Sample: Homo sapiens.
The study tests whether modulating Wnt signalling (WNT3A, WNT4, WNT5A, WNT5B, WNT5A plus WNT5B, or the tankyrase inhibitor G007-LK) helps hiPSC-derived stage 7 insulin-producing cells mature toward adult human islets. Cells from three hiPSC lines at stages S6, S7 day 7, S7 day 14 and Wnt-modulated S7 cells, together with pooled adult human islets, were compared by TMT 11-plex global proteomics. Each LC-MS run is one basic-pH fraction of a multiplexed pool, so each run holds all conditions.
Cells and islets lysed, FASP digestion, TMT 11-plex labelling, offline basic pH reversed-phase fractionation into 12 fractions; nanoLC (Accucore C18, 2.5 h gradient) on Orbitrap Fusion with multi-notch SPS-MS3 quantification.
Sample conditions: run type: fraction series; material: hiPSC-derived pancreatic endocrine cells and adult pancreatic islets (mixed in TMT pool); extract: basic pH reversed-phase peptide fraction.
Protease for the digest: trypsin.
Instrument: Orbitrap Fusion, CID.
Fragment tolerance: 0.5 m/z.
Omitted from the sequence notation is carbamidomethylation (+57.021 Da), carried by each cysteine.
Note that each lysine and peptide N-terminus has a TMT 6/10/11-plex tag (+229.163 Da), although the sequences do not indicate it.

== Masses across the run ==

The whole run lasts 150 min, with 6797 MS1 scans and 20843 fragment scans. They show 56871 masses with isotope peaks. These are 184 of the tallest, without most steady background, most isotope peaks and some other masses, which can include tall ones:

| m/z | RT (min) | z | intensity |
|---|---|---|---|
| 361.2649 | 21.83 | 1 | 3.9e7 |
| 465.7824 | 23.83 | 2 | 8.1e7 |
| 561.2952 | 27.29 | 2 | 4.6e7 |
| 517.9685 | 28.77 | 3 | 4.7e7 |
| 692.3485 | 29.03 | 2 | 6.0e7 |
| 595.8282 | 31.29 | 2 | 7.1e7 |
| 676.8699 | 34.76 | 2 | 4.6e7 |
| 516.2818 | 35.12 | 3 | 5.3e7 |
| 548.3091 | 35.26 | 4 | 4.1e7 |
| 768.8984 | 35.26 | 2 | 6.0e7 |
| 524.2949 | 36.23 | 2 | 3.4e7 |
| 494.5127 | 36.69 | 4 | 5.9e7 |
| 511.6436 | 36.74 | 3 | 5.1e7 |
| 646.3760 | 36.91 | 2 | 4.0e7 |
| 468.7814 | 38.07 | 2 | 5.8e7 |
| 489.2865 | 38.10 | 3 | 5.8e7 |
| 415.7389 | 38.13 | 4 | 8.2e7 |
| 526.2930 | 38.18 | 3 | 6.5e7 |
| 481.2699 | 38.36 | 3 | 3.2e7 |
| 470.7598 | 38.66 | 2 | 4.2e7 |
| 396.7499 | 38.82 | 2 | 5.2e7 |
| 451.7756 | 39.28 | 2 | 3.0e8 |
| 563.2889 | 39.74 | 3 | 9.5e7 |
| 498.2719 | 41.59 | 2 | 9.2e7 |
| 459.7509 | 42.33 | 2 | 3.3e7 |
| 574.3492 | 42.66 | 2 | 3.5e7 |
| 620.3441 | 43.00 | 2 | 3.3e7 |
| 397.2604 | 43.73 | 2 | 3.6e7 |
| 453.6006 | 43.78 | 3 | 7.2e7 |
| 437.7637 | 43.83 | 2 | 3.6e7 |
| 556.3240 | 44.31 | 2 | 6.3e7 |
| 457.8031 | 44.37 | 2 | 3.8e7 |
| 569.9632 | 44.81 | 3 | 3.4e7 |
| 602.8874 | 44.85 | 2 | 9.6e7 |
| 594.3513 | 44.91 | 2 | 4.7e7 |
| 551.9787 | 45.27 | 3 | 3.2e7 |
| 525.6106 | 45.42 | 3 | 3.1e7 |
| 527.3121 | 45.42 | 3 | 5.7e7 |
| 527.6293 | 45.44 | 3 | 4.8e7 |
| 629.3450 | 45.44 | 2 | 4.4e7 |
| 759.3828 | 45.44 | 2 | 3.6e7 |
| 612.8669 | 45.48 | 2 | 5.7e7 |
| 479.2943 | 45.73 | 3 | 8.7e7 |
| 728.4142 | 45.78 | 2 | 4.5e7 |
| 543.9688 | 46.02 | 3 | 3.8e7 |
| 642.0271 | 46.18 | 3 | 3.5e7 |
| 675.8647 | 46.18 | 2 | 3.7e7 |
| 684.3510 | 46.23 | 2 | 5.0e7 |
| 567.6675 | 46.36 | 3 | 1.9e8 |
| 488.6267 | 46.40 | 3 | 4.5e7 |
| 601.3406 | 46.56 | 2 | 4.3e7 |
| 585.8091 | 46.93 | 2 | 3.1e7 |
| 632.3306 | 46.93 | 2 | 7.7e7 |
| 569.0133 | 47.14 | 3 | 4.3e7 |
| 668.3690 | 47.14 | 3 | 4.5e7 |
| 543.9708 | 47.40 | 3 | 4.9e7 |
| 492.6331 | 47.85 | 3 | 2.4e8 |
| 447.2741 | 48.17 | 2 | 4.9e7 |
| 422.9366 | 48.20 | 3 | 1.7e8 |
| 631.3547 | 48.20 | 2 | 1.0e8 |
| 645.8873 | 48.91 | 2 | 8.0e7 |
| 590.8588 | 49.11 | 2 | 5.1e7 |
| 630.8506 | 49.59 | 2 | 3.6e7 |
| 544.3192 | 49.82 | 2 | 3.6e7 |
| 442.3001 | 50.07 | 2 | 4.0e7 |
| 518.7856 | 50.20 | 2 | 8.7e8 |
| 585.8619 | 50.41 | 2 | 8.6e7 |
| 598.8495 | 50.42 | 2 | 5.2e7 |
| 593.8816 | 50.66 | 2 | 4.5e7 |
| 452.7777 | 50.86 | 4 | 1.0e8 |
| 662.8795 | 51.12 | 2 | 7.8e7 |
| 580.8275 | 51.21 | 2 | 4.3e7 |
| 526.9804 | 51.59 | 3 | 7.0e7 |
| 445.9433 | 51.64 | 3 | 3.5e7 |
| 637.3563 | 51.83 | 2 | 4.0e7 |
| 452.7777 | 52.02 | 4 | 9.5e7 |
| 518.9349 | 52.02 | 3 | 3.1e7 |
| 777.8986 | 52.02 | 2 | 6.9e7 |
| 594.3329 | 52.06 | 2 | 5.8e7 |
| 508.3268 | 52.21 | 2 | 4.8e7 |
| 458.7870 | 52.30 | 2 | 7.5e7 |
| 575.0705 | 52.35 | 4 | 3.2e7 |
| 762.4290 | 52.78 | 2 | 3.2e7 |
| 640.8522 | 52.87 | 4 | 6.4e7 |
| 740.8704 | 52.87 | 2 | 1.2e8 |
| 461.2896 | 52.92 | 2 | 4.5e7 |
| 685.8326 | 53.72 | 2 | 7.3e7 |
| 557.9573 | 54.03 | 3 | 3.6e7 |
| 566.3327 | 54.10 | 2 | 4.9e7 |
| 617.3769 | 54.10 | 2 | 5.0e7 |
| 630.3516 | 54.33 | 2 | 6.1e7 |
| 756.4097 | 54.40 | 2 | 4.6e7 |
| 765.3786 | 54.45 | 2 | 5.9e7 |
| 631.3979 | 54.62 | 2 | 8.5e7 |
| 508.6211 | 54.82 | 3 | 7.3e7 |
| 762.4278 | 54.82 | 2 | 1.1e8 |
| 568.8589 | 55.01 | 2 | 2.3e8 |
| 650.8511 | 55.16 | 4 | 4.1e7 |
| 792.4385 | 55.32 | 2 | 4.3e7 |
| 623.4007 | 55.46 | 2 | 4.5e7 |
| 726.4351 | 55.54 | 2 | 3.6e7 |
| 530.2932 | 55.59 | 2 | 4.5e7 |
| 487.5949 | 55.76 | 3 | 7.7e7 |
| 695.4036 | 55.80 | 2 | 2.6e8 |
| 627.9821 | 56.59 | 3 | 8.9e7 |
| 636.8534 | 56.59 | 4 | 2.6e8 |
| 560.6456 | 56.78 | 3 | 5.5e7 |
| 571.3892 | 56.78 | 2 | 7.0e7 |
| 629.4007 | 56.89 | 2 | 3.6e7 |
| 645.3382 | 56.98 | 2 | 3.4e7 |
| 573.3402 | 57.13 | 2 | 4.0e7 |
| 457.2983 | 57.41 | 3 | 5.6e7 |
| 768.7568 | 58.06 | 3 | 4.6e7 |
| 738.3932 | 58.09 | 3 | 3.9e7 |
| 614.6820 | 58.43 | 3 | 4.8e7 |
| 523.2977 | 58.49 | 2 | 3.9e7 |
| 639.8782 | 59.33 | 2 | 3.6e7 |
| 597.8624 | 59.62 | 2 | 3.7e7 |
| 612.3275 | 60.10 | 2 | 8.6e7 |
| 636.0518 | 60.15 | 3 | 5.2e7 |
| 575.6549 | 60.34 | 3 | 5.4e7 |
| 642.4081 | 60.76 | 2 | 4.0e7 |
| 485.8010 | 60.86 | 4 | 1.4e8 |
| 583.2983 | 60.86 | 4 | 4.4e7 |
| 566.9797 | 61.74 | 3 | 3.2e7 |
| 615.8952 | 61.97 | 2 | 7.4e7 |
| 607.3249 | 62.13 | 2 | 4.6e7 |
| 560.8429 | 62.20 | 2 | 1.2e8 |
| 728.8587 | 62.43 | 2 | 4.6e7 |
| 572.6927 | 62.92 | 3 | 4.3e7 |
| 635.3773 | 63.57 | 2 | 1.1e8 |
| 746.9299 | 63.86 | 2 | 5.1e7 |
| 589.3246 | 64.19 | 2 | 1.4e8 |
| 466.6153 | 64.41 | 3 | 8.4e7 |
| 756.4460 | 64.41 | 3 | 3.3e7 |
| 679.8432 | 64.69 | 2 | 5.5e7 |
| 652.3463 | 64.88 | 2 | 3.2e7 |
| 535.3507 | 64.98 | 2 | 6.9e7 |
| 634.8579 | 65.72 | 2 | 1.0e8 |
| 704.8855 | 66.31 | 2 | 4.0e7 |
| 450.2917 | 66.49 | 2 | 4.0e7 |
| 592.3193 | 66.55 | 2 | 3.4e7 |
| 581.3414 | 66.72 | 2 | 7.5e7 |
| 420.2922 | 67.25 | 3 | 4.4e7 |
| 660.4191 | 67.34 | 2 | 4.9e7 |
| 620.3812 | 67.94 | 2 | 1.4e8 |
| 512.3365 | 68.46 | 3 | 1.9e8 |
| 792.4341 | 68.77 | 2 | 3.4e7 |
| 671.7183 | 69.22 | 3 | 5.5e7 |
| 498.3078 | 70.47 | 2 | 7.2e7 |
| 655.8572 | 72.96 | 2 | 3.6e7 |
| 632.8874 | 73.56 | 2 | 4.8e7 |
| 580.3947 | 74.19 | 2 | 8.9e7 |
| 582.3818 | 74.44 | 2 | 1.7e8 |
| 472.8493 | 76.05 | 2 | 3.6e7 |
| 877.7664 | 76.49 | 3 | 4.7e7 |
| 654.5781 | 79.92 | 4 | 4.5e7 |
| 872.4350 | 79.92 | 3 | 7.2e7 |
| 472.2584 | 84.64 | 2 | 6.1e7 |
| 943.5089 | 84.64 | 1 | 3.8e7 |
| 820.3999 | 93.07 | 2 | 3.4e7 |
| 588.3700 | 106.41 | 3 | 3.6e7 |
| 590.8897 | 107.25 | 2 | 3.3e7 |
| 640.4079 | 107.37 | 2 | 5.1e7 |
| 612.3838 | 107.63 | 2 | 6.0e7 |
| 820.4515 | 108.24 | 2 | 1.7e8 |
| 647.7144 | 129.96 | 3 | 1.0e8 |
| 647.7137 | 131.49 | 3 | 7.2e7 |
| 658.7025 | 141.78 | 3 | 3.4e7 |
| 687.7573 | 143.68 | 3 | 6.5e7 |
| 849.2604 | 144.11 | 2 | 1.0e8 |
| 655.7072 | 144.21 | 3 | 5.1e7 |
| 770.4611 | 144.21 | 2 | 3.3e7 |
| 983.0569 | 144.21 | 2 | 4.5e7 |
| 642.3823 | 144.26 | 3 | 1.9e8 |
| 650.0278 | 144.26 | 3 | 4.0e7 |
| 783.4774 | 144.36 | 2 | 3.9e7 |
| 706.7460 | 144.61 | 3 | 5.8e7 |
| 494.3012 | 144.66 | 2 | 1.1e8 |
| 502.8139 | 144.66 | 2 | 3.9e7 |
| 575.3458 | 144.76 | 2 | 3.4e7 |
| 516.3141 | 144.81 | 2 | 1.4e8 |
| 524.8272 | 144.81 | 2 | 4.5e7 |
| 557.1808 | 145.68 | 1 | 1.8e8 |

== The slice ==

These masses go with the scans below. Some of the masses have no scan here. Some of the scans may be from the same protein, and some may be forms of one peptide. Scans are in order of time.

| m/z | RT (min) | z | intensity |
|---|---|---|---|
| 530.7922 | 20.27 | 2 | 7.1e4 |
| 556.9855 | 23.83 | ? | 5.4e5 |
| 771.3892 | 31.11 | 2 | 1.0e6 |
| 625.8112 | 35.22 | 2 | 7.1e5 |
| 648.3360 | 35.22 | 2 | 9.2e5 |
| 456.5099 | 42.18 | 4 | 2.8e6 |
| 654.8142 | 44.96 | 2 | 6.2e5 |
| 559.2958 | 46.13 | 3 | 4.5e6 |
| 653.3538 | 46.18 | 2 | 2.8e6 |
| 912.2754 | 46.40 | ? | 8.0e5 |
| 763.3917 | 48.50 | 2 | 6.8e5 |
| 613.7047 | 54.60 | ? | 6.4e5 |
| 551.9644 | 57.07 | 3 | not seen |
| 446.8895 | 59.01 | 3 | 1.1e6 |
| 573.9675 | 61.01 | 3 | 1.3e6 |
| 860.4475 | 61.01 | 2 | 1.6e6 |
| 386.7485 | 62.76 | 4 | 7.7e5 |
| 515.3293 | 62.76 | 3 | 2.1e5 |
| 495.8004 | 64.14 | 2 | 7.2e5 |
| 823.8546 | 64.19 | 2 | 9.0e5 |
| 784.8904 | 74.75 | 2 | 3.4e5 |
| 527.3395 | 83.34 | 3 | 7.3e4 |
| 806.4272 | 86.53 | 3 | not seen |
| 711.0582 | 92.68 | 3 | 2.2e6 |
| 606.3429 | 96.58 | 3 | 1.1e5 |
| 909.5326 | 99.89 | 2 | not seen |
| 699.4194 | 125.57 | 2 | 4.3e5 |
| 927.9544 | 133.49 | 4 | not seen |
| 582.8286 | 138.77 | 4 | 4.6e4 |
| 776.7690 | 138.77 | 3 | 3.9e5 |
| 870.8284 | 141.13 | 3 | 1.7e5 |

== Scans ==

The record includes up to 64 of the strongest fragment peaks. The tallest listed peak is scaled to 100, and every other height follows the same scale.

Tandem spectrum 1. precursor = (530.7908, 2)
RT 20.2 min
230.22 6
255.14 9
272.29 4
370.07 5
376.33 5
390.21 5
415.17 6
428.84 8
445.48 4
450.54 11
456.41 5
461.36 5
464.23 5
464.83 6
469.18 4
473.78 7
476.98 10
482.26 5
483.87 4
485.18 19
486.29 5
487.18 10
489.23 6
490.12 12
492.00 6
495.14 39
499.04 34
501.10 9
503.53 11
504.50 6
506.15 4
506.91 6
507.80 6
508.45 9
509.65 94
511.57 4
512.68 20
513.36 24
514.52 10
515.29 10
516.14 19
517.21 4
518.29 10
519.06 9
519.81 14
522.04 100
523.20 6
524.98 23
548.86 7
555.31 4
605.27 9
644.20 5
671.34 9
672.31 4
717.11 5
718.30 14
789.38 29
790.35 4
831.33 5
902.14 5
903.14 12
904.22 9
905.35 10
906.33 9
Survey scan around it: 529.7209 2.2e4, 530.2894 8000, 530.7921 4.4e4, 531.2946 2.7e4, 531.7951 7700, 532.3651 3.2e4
Best candidate: CSQLAPR
Match probability: 55%
From: Major facilitator superfamily domain-containing protein 3 (MFSD3, Q96ES6), if the peptide is right
Assigned peaks: y2 272.29, y6 671.34, b1 390.21, b2 476.98, b3 605.27, b4 718.30, b5 789.38, y2-NH3 255.14, p-H2O²⁺ 522.04, y6 13C 672.31, b5 13C 790.35

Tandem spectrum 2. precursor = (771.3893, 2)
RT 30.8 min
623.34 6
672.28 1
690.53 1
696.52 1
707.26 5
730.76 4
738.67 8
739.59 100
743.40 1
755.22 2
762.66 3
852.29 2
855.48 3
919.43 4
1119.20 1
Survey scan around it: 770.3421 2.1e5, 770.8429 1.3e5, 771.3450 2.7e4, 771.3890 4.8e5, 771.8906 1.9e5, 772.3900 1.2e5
Best candidate: EM(+15.99)AINDCSK
Match probability: 90%
From: Tetratricopeptide repeat protein 1 (TTC1, Q99614)
Assigned peaks: y3 623.34, y4 738.67, y5 852.29, b6 919.43, b4-H2O 672.28, p-H2O²⁺ 762.66

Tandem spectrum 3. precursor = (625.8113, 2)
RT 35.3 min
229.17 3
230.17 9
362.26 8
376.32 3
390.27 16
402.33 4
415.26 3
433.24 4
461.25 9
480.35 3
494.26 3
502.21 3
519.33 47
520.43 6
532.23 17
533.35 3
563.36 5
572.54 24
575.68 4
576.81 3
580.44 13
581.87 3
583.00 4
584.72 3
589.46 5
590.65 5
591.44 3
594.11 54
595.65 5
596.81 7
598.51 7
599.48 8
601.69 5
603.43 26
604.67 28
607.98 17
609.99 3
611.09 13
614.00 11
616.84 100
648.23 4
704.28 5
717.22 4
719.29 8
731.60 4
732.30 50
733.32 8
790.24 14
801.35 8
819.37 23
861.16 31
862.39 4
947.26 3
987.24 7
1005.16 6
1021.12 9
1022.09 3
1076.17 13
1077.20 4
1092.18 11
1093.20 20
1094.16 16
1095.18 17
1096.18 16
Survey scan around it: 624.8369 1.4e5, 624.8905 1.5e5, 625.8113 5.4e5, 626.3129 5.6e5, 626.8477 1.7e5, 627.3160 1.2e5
Best candidate: CAAAESWAR
Match probability: 99%
From: HEAT repeat-containing protein 5A (HEATR5A, Q86XA9)
Assigned peaks: y4 519.33, y5 648.23, y6 719.29, y7 790.24, y8 861.16, b1 390.27, b2 461.25, b3 532.23, b4 603.43, b5 732.30, b6 819.37, y2-NH3 229.17, y3-NH3 415.26, y4-NH3 502.21, b6-H2O 801.35, a1 362.26, a2 433.24, p-H2O²⁺ 616.84, y4 13C 520.43, b3 13C 533.35, b5 13C 733.32

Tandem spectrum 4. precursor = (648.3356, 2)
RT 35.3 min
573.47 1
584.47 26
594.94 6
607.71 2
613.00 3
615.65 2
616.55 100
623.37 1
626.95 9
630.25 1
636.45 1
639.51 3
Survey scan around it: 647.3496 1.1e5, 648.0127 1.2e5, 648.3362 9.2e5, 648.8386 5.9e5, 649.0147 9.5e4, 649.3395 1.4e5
Best candidate: M(+15.99)ENLM(+15.99)QIR
Match probability: 60%
From: D-ribitol-5-phosphate cytidylyltransferase (CRPPA, A4D126), if the peptide is right
Assigned peaks: p-H2O²⁺ 639.51

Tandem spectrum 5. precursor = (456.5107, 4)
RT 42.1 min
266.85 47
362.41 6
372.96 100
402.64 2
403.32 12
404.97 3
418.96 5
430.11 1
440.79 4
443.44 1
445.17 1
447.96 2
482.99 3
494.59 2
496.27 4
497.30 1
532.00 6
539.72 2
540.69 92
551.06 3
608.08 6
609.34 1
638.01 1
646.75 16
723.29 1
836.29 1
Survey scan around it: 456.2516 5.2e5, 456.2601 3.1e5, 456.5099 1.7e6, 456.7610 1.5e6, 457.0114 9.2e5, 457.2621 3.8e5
Best candidate: EHLNIQDPDKR
Match probability: 99%
From: Spermatogenesis-defective protein 39 homolog (VIPAS39, Q9H9C1)
Assigned peaks: y2²⁺ 266.85, y4²⁺ 372.96, y6²⁺ 494.59, y7²⁺ 551.06, y8²⁺ 608.08, b2 496.27, b4²⁺ 362.41, b5²⁺ 418.96, b7²⁺ 540.69, b9²⁺ 646.75, b2 13C 497.30

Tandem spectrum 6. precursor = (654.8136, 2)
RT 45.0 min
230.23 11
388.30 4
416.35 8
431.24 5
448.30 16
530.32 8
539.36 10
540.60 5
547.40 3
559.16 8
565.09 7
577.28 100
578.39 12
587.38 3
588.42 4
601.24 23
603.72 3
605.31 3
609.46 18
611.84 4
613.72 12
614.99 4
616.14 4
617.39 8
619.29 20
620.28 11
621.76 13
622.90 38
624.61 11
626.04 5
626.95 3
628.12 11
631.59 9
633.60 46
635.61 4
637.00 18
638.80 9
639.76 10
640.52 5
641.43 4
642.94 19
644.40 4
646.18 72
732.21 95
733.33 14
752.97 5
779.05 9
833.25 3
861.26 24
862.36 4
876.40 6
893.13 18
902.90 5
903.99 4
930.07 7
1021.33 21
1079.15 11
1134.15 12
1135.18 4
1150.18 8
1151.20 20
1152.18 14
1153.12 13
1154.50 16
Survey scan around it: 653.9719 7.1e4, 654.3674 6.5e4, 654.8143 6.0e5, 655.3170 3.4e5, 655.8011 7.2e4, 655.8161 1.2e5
Best candidate: WNSDECLR
Match probability: 99%
From: Bone morphogenetic protein receptor type-1A (BMPR1A, P36894)
Assigned peaks: y3 448.30, y4 577.28, y6 779.05, y7 893.13, b1 416.35, b2 530.32, b3 617.39, b4 732.21, b5 861.26, b6 1021.33, b7 1134.15, y4-H2O 559.16, a1 388.30, a5 833.25, p-H2O²⁺ 646.18, y4 13C 578.39, b4 13C 733.33, b5 13C 862.36, b7 13C 1135.18

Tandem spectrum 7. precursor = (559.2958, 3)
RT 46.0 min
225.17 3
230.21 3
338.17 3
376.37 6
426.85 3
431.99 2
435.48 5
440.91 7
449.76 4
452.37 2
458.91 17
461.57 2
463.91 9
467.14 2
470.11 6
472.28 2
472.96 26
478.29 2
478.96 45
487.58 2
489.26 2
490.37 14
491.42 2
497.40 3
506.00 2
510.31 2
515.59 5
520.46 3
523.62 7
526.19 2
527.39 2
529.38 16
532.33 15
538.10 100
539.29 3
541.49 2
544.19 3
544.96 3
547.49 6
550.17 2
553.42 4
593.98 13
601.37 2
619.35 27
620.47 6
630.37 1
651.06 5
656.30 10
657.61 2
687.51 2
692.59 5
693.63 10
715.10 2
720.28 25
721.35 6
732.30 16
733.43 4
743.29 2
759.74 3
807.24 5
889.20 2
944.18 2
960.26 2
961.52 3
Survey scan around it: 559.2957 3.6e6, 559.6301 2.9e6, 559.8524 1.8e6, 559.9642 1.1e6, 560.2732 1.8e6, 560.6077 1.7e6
Best candidate: DM(+15.99)LDSHLENK
Match probability: 99%
From: NIF3-like protein 1 (NIF3L1, Q9GZT8)
Assigned peaks: y1 376.37, y2 490.37, y3 619.35, y4 732.30, y5²⁺ 435.48, y6²⁺ 478.96, b4 720.28, b5 807.24, b6²⁺ 472.96, b7²⁺ 529.38, b8²⁺ 593.98, b9²⁺ 651.06, y2-H2O 472.28, y3-H2O 601.37, b6-H2O²⁺ 463.91, y2 13C 491.42, y3 13C 620.47, b4 13C 721.35, y4 13C 733.43

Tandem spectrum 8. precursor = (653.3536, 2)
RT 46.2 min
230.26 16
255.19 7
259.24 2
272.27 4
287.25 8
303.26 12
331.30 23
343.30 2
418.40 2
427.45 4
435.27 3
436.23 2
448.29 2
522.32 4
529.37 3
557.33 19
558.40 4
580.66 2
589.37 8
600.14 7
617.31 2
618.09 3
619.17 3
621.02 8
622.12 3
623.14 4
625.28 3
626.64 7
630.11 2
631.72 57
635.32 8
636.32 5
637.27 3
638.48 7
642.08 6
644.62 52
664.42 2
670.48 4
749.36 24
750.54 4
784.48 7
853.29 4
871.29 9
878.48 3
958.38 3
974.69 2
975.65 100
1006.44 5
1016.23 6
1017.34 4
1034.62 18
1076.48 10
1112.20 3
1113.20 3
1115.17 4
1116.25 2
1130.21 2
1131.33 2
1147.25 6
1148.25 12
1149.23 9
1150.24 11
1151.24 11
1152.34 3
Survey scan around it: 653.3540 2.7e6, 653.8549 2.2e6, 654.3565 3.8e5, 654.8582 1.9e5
Best candidate: TPELNSYPR
Match probability: 99%
From: Kinase suppressor of Ras 1 (KSR1, Q8IVT5)
Assigned peaks: y2 272.27, y3 435.27, y4 522.32, y6 749.36, y7 878.48, y8 975.65, b1 331.30, b3 557.33, b4 670.48, b5 784.48, b6 871.29, b7 1034.62, y2-NH3 255.19, a1 303.26, a3 529.37, p-H2O²⁺ 644.62, b3 13C 558.40, y6 13C 750.54

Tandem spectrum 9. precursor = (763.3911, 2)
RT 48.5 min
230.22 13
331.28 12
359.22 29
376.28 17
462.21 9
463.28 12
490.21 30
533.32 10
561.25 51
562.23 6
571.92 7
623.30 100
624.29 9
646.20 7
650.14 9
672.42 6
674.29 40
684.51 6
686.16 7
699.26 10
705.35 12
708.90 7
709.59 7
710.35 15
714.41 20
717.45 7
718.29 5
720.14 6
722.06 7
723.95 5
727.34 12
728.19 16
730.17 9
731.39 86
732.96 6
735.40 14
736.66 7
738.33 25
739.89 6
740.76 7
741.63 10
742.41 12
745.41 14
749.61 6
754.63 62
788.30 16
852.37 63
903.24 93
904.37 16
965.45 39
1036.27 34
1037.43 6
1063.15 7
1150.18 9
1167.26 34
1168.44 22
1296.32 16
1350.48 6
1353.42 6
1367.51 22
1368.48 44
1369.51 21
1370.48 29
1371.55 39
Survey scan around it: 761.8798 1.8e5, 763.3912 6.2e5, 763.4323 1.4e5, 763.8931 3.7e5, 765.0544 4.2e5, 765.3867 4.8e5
Relative to scan 2, the neutral mass is about 16.00 Da lighter. Shared peaks include scan 2's y3, y4 and y5.
Best candidate: EMAINDCSK
Match probability: 99%
From: Tetratricopeptide repeat protein 1 (TTC1, Q99614)
Assigned peaks: y1 376.28, y2 463.28, y3 623.30, y4 738.33, y5 852.37, y6 965.45, b1 359.22, b2 490.21, b3 561.25, b4 674.29, b5 788.30, a1 331.28, a2 462.21, a3 533.32, p-H2O²⁺ 754.63, b3 13C 562.23, y3 13C 624.29

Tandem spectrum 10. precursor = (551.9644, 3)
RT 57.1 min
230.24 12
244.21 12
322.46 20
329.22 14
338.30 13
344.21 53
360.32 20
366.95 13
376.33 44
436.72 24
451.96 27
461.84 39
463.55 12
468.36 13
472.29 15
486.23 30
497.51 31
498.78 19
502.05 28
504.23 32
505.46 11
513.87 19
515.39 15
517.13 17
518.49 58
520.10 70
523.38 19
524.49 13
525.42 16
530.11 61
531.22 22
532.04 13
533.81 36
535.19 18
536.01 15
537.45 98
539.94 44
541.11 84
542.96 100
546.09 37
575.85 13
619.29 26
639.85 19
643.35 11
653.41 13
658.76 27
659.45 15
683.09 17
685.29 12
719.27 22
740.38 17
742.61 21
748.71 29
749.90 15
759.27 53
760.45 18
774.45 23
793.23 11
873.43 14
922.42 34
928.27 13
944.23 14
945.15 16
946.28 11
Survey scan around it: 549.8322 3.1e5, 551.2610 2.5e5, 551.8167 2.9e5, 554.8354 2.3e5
Best candidate: SM(+15.99)ESIEIDQK
Match probability: 90%
From: Dual specificity mitogen-activated protein kinase kinase 7 (MAP2K7, O14733)
Assigned peaks: y1 376.33, y2 504.23, y3 619.29, b5 793.23, b6 922.42, b6²⁺ 461.84, b7²⁺ 518.49, b8²⁺ 575.85, b9²⁺ 639.85, y2-H2O 486.23, p-H2O³⁺ 546.09

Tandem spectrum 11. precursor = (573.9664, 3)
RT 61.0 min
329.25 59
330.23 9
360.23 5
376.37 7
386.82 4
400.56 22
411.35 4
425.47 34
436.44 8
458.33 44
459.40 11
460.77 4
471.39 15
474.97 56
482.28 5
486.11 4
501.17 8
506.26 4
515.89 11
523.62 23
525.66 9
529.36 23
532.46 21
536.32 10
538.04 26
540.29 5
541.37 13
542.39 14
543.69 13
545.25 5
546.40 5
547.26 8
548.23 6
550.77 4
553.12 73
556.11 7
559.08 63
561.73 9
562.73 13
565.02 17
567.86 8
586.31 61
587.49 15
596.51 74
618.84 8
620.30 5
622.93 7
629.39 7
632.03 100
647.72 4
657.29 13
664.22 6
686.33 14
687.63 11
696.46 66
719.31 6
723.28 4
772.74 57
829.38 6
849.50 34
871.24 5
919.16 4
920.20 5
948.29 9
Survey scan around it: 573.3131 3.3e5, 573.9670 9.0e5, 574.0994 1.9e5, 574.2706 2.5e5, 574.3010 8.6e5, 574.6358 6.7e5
Best candidate: AGLSAGYVDAGAEPGR
Match probability: 99%
From: Lysophospholipid acyltransferase LPCAT4 (LPCAT4, Q643R3)
Assigned peaks: y3 329.25, y4 458.33, y5 529.36, y6 586.31, y7 657.29, y8²⁺ 386.82, y9²⁺ 436.44, y11²⁺ 546.40, b3 471.39, b5 629.39, b6 686.33, b7 849.50, b7²⁺ 425.47, b8²⁺ 474.97, b9²⁺ 532.46, b10²⁺ 567.86, b11²⁺ 596.51, b12²⁺ 632.03, b13²⁺ 696.46, b10-H2O²⁺ 559.08, b13-H2O²⁺ 687.63, y4 13C 459.40, y6 13C 587.49

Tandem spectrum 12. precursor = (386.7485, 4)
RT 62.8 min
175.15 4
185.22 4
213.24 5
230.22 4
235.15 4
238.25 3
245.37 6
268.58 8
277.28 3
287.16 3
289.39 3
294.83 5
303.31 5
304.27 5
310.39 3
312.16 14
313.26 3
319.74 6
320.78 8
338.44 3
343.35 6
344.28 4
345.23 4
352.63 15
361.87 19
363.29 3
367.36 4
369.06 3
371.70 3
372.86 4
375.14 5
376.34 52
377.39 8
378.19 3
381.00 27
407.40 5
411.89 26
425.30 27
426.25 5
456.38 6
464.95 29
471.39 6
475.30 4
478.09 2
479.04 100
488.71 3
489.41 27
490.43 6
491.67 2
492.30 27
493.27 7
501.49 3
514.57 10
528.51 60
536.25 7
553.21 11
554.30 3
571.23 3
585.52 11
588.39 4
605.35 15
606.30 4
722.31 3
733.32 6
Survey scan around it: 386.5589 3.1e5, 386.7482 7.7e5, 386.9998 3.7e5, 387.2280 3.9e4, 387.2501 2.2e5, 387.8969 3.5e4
Best candidate: LIEHPHVLK
Match probability: 99%
From: Serine/threonine-protein kinase BRSK1 (BRSK1, Q8TDC3) (or a close relative)
Assigned peaks: y1 376.34, y2 489.41, y3 588.39, y5²⁺ 411.89, b1 343.35, b2 456.38, b3 585.52, b4²⁺ 361.87, b6²⁺ 479.04, b7²⁺ 528.51, b7³⁺ or b4-H2O²⁺ 352.63, y1 13C 377.39, y2 13C 490.43

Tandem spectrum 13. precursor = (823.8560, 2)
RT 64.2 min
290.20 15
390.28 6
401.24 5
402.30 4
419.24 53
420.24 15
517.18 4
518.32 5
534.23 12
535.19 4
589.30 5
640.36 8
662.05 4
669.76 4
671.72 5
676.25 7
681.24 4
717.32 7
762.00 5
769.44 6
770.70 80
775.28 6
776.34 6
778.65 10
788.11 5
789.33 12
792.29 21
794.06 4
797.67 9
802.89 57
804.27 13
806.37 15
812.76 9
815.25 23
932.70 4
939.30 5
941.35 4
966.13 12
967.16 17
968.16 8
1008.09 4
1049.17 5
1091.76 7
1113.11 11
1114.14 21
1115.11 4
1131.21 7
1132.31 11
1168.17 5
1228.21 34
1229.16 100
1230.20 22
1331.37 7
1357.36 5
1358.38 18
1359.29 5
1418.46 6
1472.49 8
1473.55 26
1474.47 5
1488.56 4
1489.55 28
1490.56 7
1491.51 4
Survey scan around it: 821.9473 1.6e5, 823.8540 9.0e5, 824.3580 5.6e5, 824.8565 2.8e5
Best candidate: SYCYYFN(+0.98)EDR
Match probability: 99%
From: Lithostathine-1-alpha (REG1A, P05451)
Assigned peaks: y3 419.24, y4 534.23, b4 802.89, b5 966.13, b6 1113.11, b7 1228.21, b8 1357.36, b9 1472.49, a4 775.28, y3 13C 420.24, y4 13C 535.19

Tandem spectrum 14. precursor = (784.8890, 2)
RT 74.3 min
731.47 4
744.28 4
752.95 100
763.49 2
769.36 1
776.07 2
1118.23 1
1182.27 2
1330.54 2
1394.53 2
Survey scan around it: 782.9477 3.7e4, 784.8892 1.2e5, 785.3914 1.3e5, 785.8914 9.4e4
Best candidate: NM(+15.99)ITQYWPDR
Match probability: 60%
From: Importin-7 (IPO7, O95373), if the peptide is right
Assigned peaks: b9 1394.53, p-H2O²⁺ 776.07

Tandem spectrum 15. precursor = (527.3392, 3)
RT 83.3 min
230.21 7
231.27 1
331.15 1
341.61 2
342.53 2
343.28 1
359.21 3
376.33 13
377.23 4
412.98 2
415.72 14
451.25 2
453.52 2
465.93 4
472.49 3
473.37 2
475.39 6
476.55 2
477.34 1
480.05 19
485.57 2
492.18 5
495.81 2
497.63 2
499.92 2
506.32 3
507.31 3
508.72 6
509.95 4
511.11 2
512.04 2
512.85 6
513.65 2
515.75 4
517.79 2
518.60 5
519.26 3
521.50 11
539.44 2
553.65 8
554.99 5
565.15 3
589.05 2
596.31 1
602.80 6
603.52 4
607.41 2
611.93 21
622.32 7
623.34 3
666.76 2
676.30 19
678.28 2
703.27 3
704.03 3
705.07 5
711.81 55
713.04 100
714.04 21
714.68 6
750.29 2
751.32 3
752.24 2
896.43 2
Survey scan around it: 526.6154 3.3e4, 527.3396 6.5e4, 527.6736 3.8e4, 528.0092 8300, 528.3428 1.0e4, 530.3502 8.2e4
Best candidate: ELKEFVK
Match probability: 99%
From: Midasin (MDN1, Q9NU22)
Assigned peaks: y1 376.33, y2 475.39, y3 622.32, y5²⁺ 554.99, b1 359.21, b2 472.49, b3²⁺ 415.72, b4²⁺ 480.05, b5²⁺ 553.65, p-H2O³⁺ 521.50, y1 13C 377.23, y2 13C 476.55, y3 13C 623.34

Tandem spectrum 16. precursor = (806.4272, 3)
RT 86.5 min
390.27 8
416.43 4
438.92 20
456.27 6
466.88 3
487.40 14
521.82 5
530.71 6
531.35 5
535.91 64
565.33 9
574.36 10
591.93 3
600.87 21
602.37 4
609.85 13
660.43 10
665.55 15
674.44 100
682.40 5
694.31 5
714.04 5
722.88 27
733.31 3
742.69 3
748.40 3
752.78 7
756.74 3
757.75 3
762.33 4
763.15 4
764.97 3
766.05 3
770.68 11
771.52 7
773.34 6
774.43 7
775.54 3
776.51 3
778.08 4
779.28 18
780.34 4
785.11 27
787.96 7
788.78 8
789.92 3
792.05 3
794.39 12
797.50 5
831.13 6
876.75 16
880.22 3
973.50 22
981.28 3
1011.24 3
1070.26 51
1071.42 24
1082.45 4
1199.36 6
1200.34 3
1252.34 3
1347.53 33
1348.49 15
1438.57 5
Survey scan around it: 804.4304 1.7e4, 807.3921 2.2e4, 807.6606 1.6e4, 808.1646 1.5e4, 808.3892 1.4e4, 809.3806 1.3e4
Best candidate: YSTLHTQSAEPPPPPEPARI
Match probability: 99%
From: CD99 antigen-like protein 2 (CD99L2, Q8TCZ2)
Assigned peaks: y4 456.27, y6 682.40, y7 779.28, y7²⁺ 390.27, y8²⁺ 438.92, y9 973.50, y9²⁺ 487.40, y10 1070.26, y10²⁺ 535.91, y15²⁺ 794.39, b4 694.31, b7²⁺ 530.71, b8²⁺ 574.36, b9²⁺ 609.85, b10 1347.53, b10²⁺ 674.44, b11²⁺ 722.88, b16²⁺ 981.28, b8-H2O²⁺ 565.33, y15-H2O²⁺ or y15-NH3²⁺ 785.11, y7 13C 780.34, y10 13C 1071.42, b10 13C 1348.49

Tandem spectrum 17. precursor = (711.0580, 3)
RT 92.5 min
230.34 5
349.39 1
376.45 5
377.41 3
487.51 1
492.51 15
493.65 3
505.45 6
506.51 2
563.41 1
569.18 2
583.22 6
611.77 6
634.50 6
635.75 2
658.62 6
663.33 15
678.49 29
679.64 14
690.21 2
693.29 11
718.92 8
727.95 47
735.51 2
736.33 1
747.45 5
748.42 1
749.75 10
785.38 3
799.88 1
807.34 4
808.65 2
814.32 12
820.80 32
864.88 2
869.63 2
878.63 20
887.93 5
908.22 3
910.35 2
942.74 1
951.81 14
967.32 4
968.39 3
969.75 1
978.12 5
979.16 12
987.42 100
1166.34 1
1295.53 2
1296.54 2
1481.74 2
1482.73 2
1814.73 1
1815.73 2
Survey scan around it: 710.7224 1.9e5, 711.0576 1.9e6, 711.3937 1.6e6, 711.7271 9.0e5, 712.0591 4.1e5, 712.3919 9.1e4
Best candidate: FDADEKGYIEEK
Match probability: 99%
From: Secretagogin (SCGN, O76038)
Assigned peaks: y1 376.45, y2 505.45, y3 634.50, y4 747.45, y7²⁺ 663.33, y9²⁺ 785.38, y10²⁺ 820.80, b1 377.41, b2 492.51, b3 563.41, b4 678.49, b6²⁺ 583.22, b7²⁺ 611.77, b8²⁺ 693.29, b9²⁺ 749.75, b10²⁺ 814.32, a1 349.39, b2 13C 493.65, y2 13C 506.51, b4 13C 679.64, y4 13C 748.42

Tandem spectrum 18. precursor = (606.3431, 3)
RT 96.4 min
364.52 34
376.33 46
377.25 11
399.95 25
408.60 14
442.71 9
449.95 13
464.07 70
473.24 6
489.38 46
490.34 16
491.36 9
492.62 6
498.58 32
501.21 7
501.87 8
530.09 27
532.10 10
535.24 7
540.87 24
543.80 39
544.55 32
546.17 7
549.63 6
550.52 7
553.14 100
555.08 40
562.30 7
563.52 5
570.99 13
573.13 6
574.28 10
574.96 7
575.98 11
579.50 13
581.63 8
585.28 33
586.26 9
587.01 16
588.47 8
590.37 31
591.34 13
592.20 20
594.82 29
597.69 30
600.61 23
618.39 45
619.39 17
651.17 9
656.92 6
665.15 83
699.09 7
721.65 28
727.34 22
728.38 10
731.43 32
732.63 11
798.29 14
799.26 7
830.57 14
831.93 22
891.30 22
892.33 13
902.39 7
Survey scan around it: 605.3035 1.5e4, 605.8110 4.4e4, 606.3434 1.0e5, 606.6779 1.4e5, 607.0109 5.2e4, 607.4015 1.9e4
Best candidate: NFVHAQCLELK
Match probability: 99%
From: Midasin (MDN1, Q9NU22)
Assigned peaks: y1 376.33, y2 489.38, y3 618.39, y4 731.43, b3 590.37, b4 727.34, b4²⁺ 364.52, b5²⁺ 399.95, b6²⁺ 464.07, b7²⁺ 543.80, b9²⁺ 665.15, b10²⁺ 721.65, b2-H2O 473.24, a3 562.30, y1 13C 377.25, y2 13C 490.34, b3 13C 591.34, y3 13C 619.39, b4 13C 728.38, y4 13C 732.63

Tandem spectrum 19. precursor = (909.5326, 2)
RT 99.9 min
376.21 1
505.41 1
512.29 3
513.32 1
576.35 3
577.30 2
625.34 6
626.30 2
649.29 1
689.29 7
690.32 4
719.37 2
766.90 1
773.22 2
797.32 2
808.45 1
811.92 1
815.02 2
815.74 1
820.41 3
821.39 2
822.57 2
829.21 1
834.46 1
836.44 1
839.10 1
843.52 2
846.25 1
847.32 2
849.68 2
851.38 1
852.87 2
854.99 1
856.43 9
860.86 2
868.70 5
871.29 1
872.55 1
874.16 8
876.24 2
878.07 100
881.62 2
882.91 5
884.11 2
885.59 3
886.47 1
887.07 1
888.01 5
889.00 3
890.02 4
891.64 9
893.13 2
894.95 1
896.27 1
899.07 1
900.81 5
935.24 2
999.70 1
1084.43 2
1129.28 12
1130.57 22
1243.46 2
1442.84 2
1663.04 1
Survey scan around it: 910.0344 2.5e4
Best candidate: M(+15.99)AGAIPLVTAGSQK
Match probability: 90%
From: Quinone oxidoreductase PIG3 (TP53I3, Q53FA7)
Assigned peaks: y5 719.37, y6 820.41, y9 1129.28, b4 576.35, b5 689.29, b13 1442.84

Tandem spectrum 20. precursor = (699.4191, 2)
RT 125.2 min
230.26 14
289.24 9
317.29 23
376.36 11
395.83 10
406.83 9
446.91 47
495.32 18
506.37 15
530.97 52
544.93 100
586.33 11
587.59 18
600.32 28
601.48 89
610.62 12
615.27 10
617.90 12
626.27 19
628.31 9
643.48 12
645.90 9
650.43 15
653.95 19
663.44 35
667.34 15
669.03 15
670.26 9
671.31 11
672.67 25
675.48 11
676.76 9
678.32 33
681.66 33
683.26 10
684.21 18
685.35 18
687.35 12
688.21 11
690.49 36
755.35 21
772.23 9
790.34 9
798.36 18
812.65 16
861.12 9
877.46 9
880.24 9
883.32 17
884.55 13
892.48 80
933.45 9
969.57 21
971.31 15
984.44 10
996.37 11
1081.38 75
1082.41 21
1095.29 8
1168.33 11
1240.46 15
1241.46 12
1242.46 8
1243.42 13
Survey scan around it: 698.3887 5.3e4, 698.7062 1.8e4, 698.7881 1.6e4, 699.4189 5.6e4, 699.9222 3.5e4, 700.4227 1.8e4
Best candidate: SPGEVLALVQR
Match probability: 99%
From: HAUS augmin-like complex subunit 5 (HAUS5, O94927)
Assigned peaks: y5 586.33, y7 798.36, y9 984.44, y10 1081.38, b1 317.29, b4 600.32, b7 883.32, b8 996.37, a1 289.24, p-H2O²⁺ 690.49, y10 13C 1082.41

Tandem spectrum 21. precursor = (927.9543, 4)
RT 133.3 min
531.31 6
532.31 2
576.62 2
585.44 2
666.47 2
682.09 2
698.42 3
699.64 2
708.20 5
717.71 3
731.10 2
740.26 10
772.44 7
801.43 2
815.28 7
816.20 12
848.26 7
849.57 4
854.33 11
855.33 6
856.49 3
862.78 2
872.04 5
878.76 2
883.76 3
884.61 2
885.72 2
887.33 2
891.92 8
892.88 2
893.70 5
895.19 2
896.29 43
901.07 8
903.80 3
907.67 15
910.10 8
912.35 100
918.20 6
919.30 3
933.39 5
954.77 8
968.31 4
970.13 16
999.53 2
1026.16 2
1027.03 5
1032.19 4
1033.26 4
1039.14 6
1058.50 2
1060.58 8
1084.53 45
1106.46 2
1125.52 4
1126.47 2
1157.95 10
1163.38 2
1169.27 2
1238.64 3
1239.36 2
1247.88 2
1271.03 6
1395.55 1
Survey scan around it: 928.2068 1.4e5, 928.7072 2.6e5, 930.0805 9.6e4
Best candidate: DADSTEFRPNAPVPLVIDM(+15.99)PEHNPGNLGGTM(+15.99)R
Match probability: 90%
From: CTP synthase 2 (CTPS2, Q9NRF8)
Assigned peaks: y9 918.20, y13²⁺ 698.42, y26³⁺ 954.77, b3 531.31, b6 848.26, b16²⁺ 970.13, b18²⁺ 1084.53, b19²⁺ 1157.95, b3 13C 532.31, y9 13C 919.30

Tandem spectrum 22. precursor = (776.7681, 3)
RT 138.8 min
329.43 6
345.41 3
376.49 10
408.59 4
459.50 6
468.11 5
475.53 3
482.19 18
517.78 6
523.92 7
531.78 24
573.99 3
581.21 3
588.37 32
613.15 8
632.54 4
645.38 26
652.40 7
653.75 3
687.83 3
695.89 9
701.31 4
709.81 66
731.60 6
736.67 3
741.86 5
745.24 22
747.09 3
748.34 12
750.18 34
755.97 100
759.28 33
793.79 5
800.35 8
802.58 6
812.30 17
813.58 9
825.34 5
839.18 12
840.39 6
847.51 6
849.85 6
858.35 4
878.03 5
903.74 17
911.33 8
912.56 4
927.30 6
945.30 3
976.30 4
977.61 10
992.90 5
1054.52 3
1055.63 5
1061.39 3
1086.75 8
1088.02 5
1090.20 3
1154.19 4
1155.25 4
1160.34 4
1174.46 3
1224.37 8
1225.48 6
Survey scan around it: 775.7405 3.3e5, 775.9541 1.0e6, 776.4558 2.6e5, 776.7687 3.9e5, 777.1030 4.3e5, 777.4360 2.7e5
Best candidate: DKLFVINEVCEM(+15.99)K
Match probability: 99%
From: Ribosome biogenesis protein BRX1 homolog (BRIX1, Q8TDN6)
Assigned peaks: y1 376.49, y3 652.40, y4 812.30, y5 911.33, b4²⁺ 482.19, b5²⁺ 531.78, b6²⁺ 588.37, b7²⁺ 645.38, b8²⁺ 709.81, b9²⁺ 759.28, b10²⁺ 839.18, b11²⁺ 903.74, y10-H2O²⁺ 748.34, b9-H2O²⁺ 750.18

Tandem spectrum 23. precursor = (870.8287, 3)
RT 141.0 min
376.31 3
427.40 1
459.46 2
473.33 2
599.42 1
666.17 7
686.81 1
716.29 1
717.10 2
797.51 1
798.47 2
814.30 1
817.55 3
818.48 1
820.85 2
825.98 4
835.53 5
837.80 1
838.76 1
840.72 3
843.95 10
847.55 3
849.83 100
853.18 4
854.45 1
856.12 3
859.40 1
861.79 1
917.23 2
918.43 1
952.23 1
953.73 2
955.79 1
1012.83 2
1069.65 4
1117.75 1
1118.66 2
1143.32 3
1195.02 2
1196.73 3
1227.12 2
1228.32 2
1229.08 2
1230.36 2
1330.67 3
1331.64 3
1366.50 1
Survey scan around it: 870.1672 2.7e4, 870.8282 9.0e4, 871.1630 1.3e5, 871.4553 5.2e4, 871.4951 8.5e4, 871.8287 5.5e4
Best candidate: M(+15.99)NNVNVVYTPWSNLKK
Match probability: 90%
From: Coiled-coil domain-containing protein 25 (CCDC25, Q86WR0)
Assigned peaks: y1 376.31, y7 1330.67, y10²⁺ 847.55, b12²⁺ 825.98, y7 13C 1331.64

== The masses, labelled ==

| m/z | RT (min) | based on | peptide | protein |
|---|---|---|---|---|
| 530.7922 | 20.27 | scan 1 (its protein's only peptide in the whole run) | CSQLAPR (uncertain) | MFSD3, if the peptide is right (rests on one peptide) |
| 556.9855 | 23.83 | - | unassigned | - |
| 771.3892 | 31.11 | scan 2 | EM(+15.99)AINDCSK | TTC1 |
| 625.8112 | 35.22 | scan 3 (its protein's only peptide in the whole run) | CAAAESWAR | HEATR5A (rests on one peptide) |
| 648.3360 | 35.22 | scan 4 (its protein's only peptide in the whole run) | M(+15.99)ENLM(+15.99)QIR (uncertain) | CRPPA, if the peptide is right (rests on one peptide) |
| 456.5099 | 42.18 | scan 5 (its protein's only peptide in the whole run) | EHLNIQDPDKR | VIPAS39 (rests on one peptide) |
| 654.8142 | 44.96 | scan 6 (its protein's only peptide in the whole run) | WNSDECLR | BMPR1A (rests on one peptide) |
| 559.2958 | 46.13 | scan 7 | DM(+15.99)LDSHLENK | NIF3L1 |
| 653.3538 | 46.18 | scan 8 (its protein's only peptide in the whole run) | TPELNSYPR | KSR1 (rests on one peptide) |
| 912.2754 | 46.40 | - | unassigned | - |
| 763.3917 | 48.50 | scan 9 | EMAINDCSK | TTC1 |
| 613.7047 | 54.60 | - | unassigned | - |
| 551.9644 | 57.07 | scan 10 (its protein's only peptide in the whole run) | SM(+15.99)ESIEIDQK | MAP2K7 (rests on one peptide) |
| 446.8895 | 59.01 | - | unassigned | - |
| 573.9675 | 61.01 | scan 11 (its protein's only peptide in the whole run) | AGLSAGYVDAGAEPGR | LPCAT4 (rests on one peptide) |
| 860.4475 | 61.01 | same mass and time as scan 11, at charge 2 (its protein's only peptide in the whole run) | AGLSAGYVDAGAEPGR | LPCAT4 (rests on one peptide) |
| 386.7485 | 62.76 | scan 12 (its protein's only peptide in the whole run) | LIEHPHVLK | BRSK1 (or a close relative) (rests on one peptide) |
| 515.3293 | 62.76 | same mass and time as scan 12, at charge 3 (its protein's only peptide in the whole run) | LIEHPHVLK | BRSK1 (or a close relative) (rests on one peptide) |
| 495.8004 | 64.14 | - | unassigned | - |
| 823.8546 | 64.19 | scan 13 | SYCYYFN(+0.98)EDR | REG1A |
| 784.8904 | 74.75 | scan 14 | NM(+15.99)ITQYWPDR (uncertain) | IPO7, if the peptide is right |
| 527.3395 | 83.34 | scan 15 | ELKEFVK | MDN1 |
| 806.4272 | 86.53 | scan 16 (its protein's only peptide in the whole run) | YSTLHTQSAEPPPPPEPARI | CD99L2 (rests on one peptide) |
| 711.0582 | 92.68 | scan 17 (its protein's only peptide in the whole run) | FDADEKGYIEEK | SCGN (rests on one peptide) |
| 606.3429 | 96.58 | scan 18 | NFVHAQCLELK | MDN1 |
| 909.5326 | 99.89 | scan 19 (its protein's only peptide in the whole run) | M(+15.99)AGAIPLVTAGSQK | TP53I3 (rests on one peptide) |
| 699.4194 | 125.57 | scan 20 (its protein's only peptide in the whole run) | SPGEVLALVQR | HAUS5 (rests on one peptide) |
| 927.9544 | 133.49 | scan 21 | DADSTEFRPNAPVPLVIDM(+15.99)PEHNPGNLGGTM(+15.99)R | CTPS2 |
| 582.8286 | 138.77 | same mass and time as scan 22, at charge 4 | DKLFVINEVCEM(+15.99)K | BRIX1 |
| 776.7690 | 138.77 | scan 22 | DKLFVINEVCEM(+15.99)K | BRIX1 |
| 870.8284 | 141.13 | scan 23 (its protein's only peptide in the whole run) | M(+15.99)NNVNVVYTPWSNLKK | CCDC25 (rests on one peptide) |

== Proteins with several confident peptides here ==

- Scans 15 and 18: 2 peptides of Midasin (MDN1, Q9NU22). These scans cover residues 2884-2894 and 3941-3947 of its 5596 residues.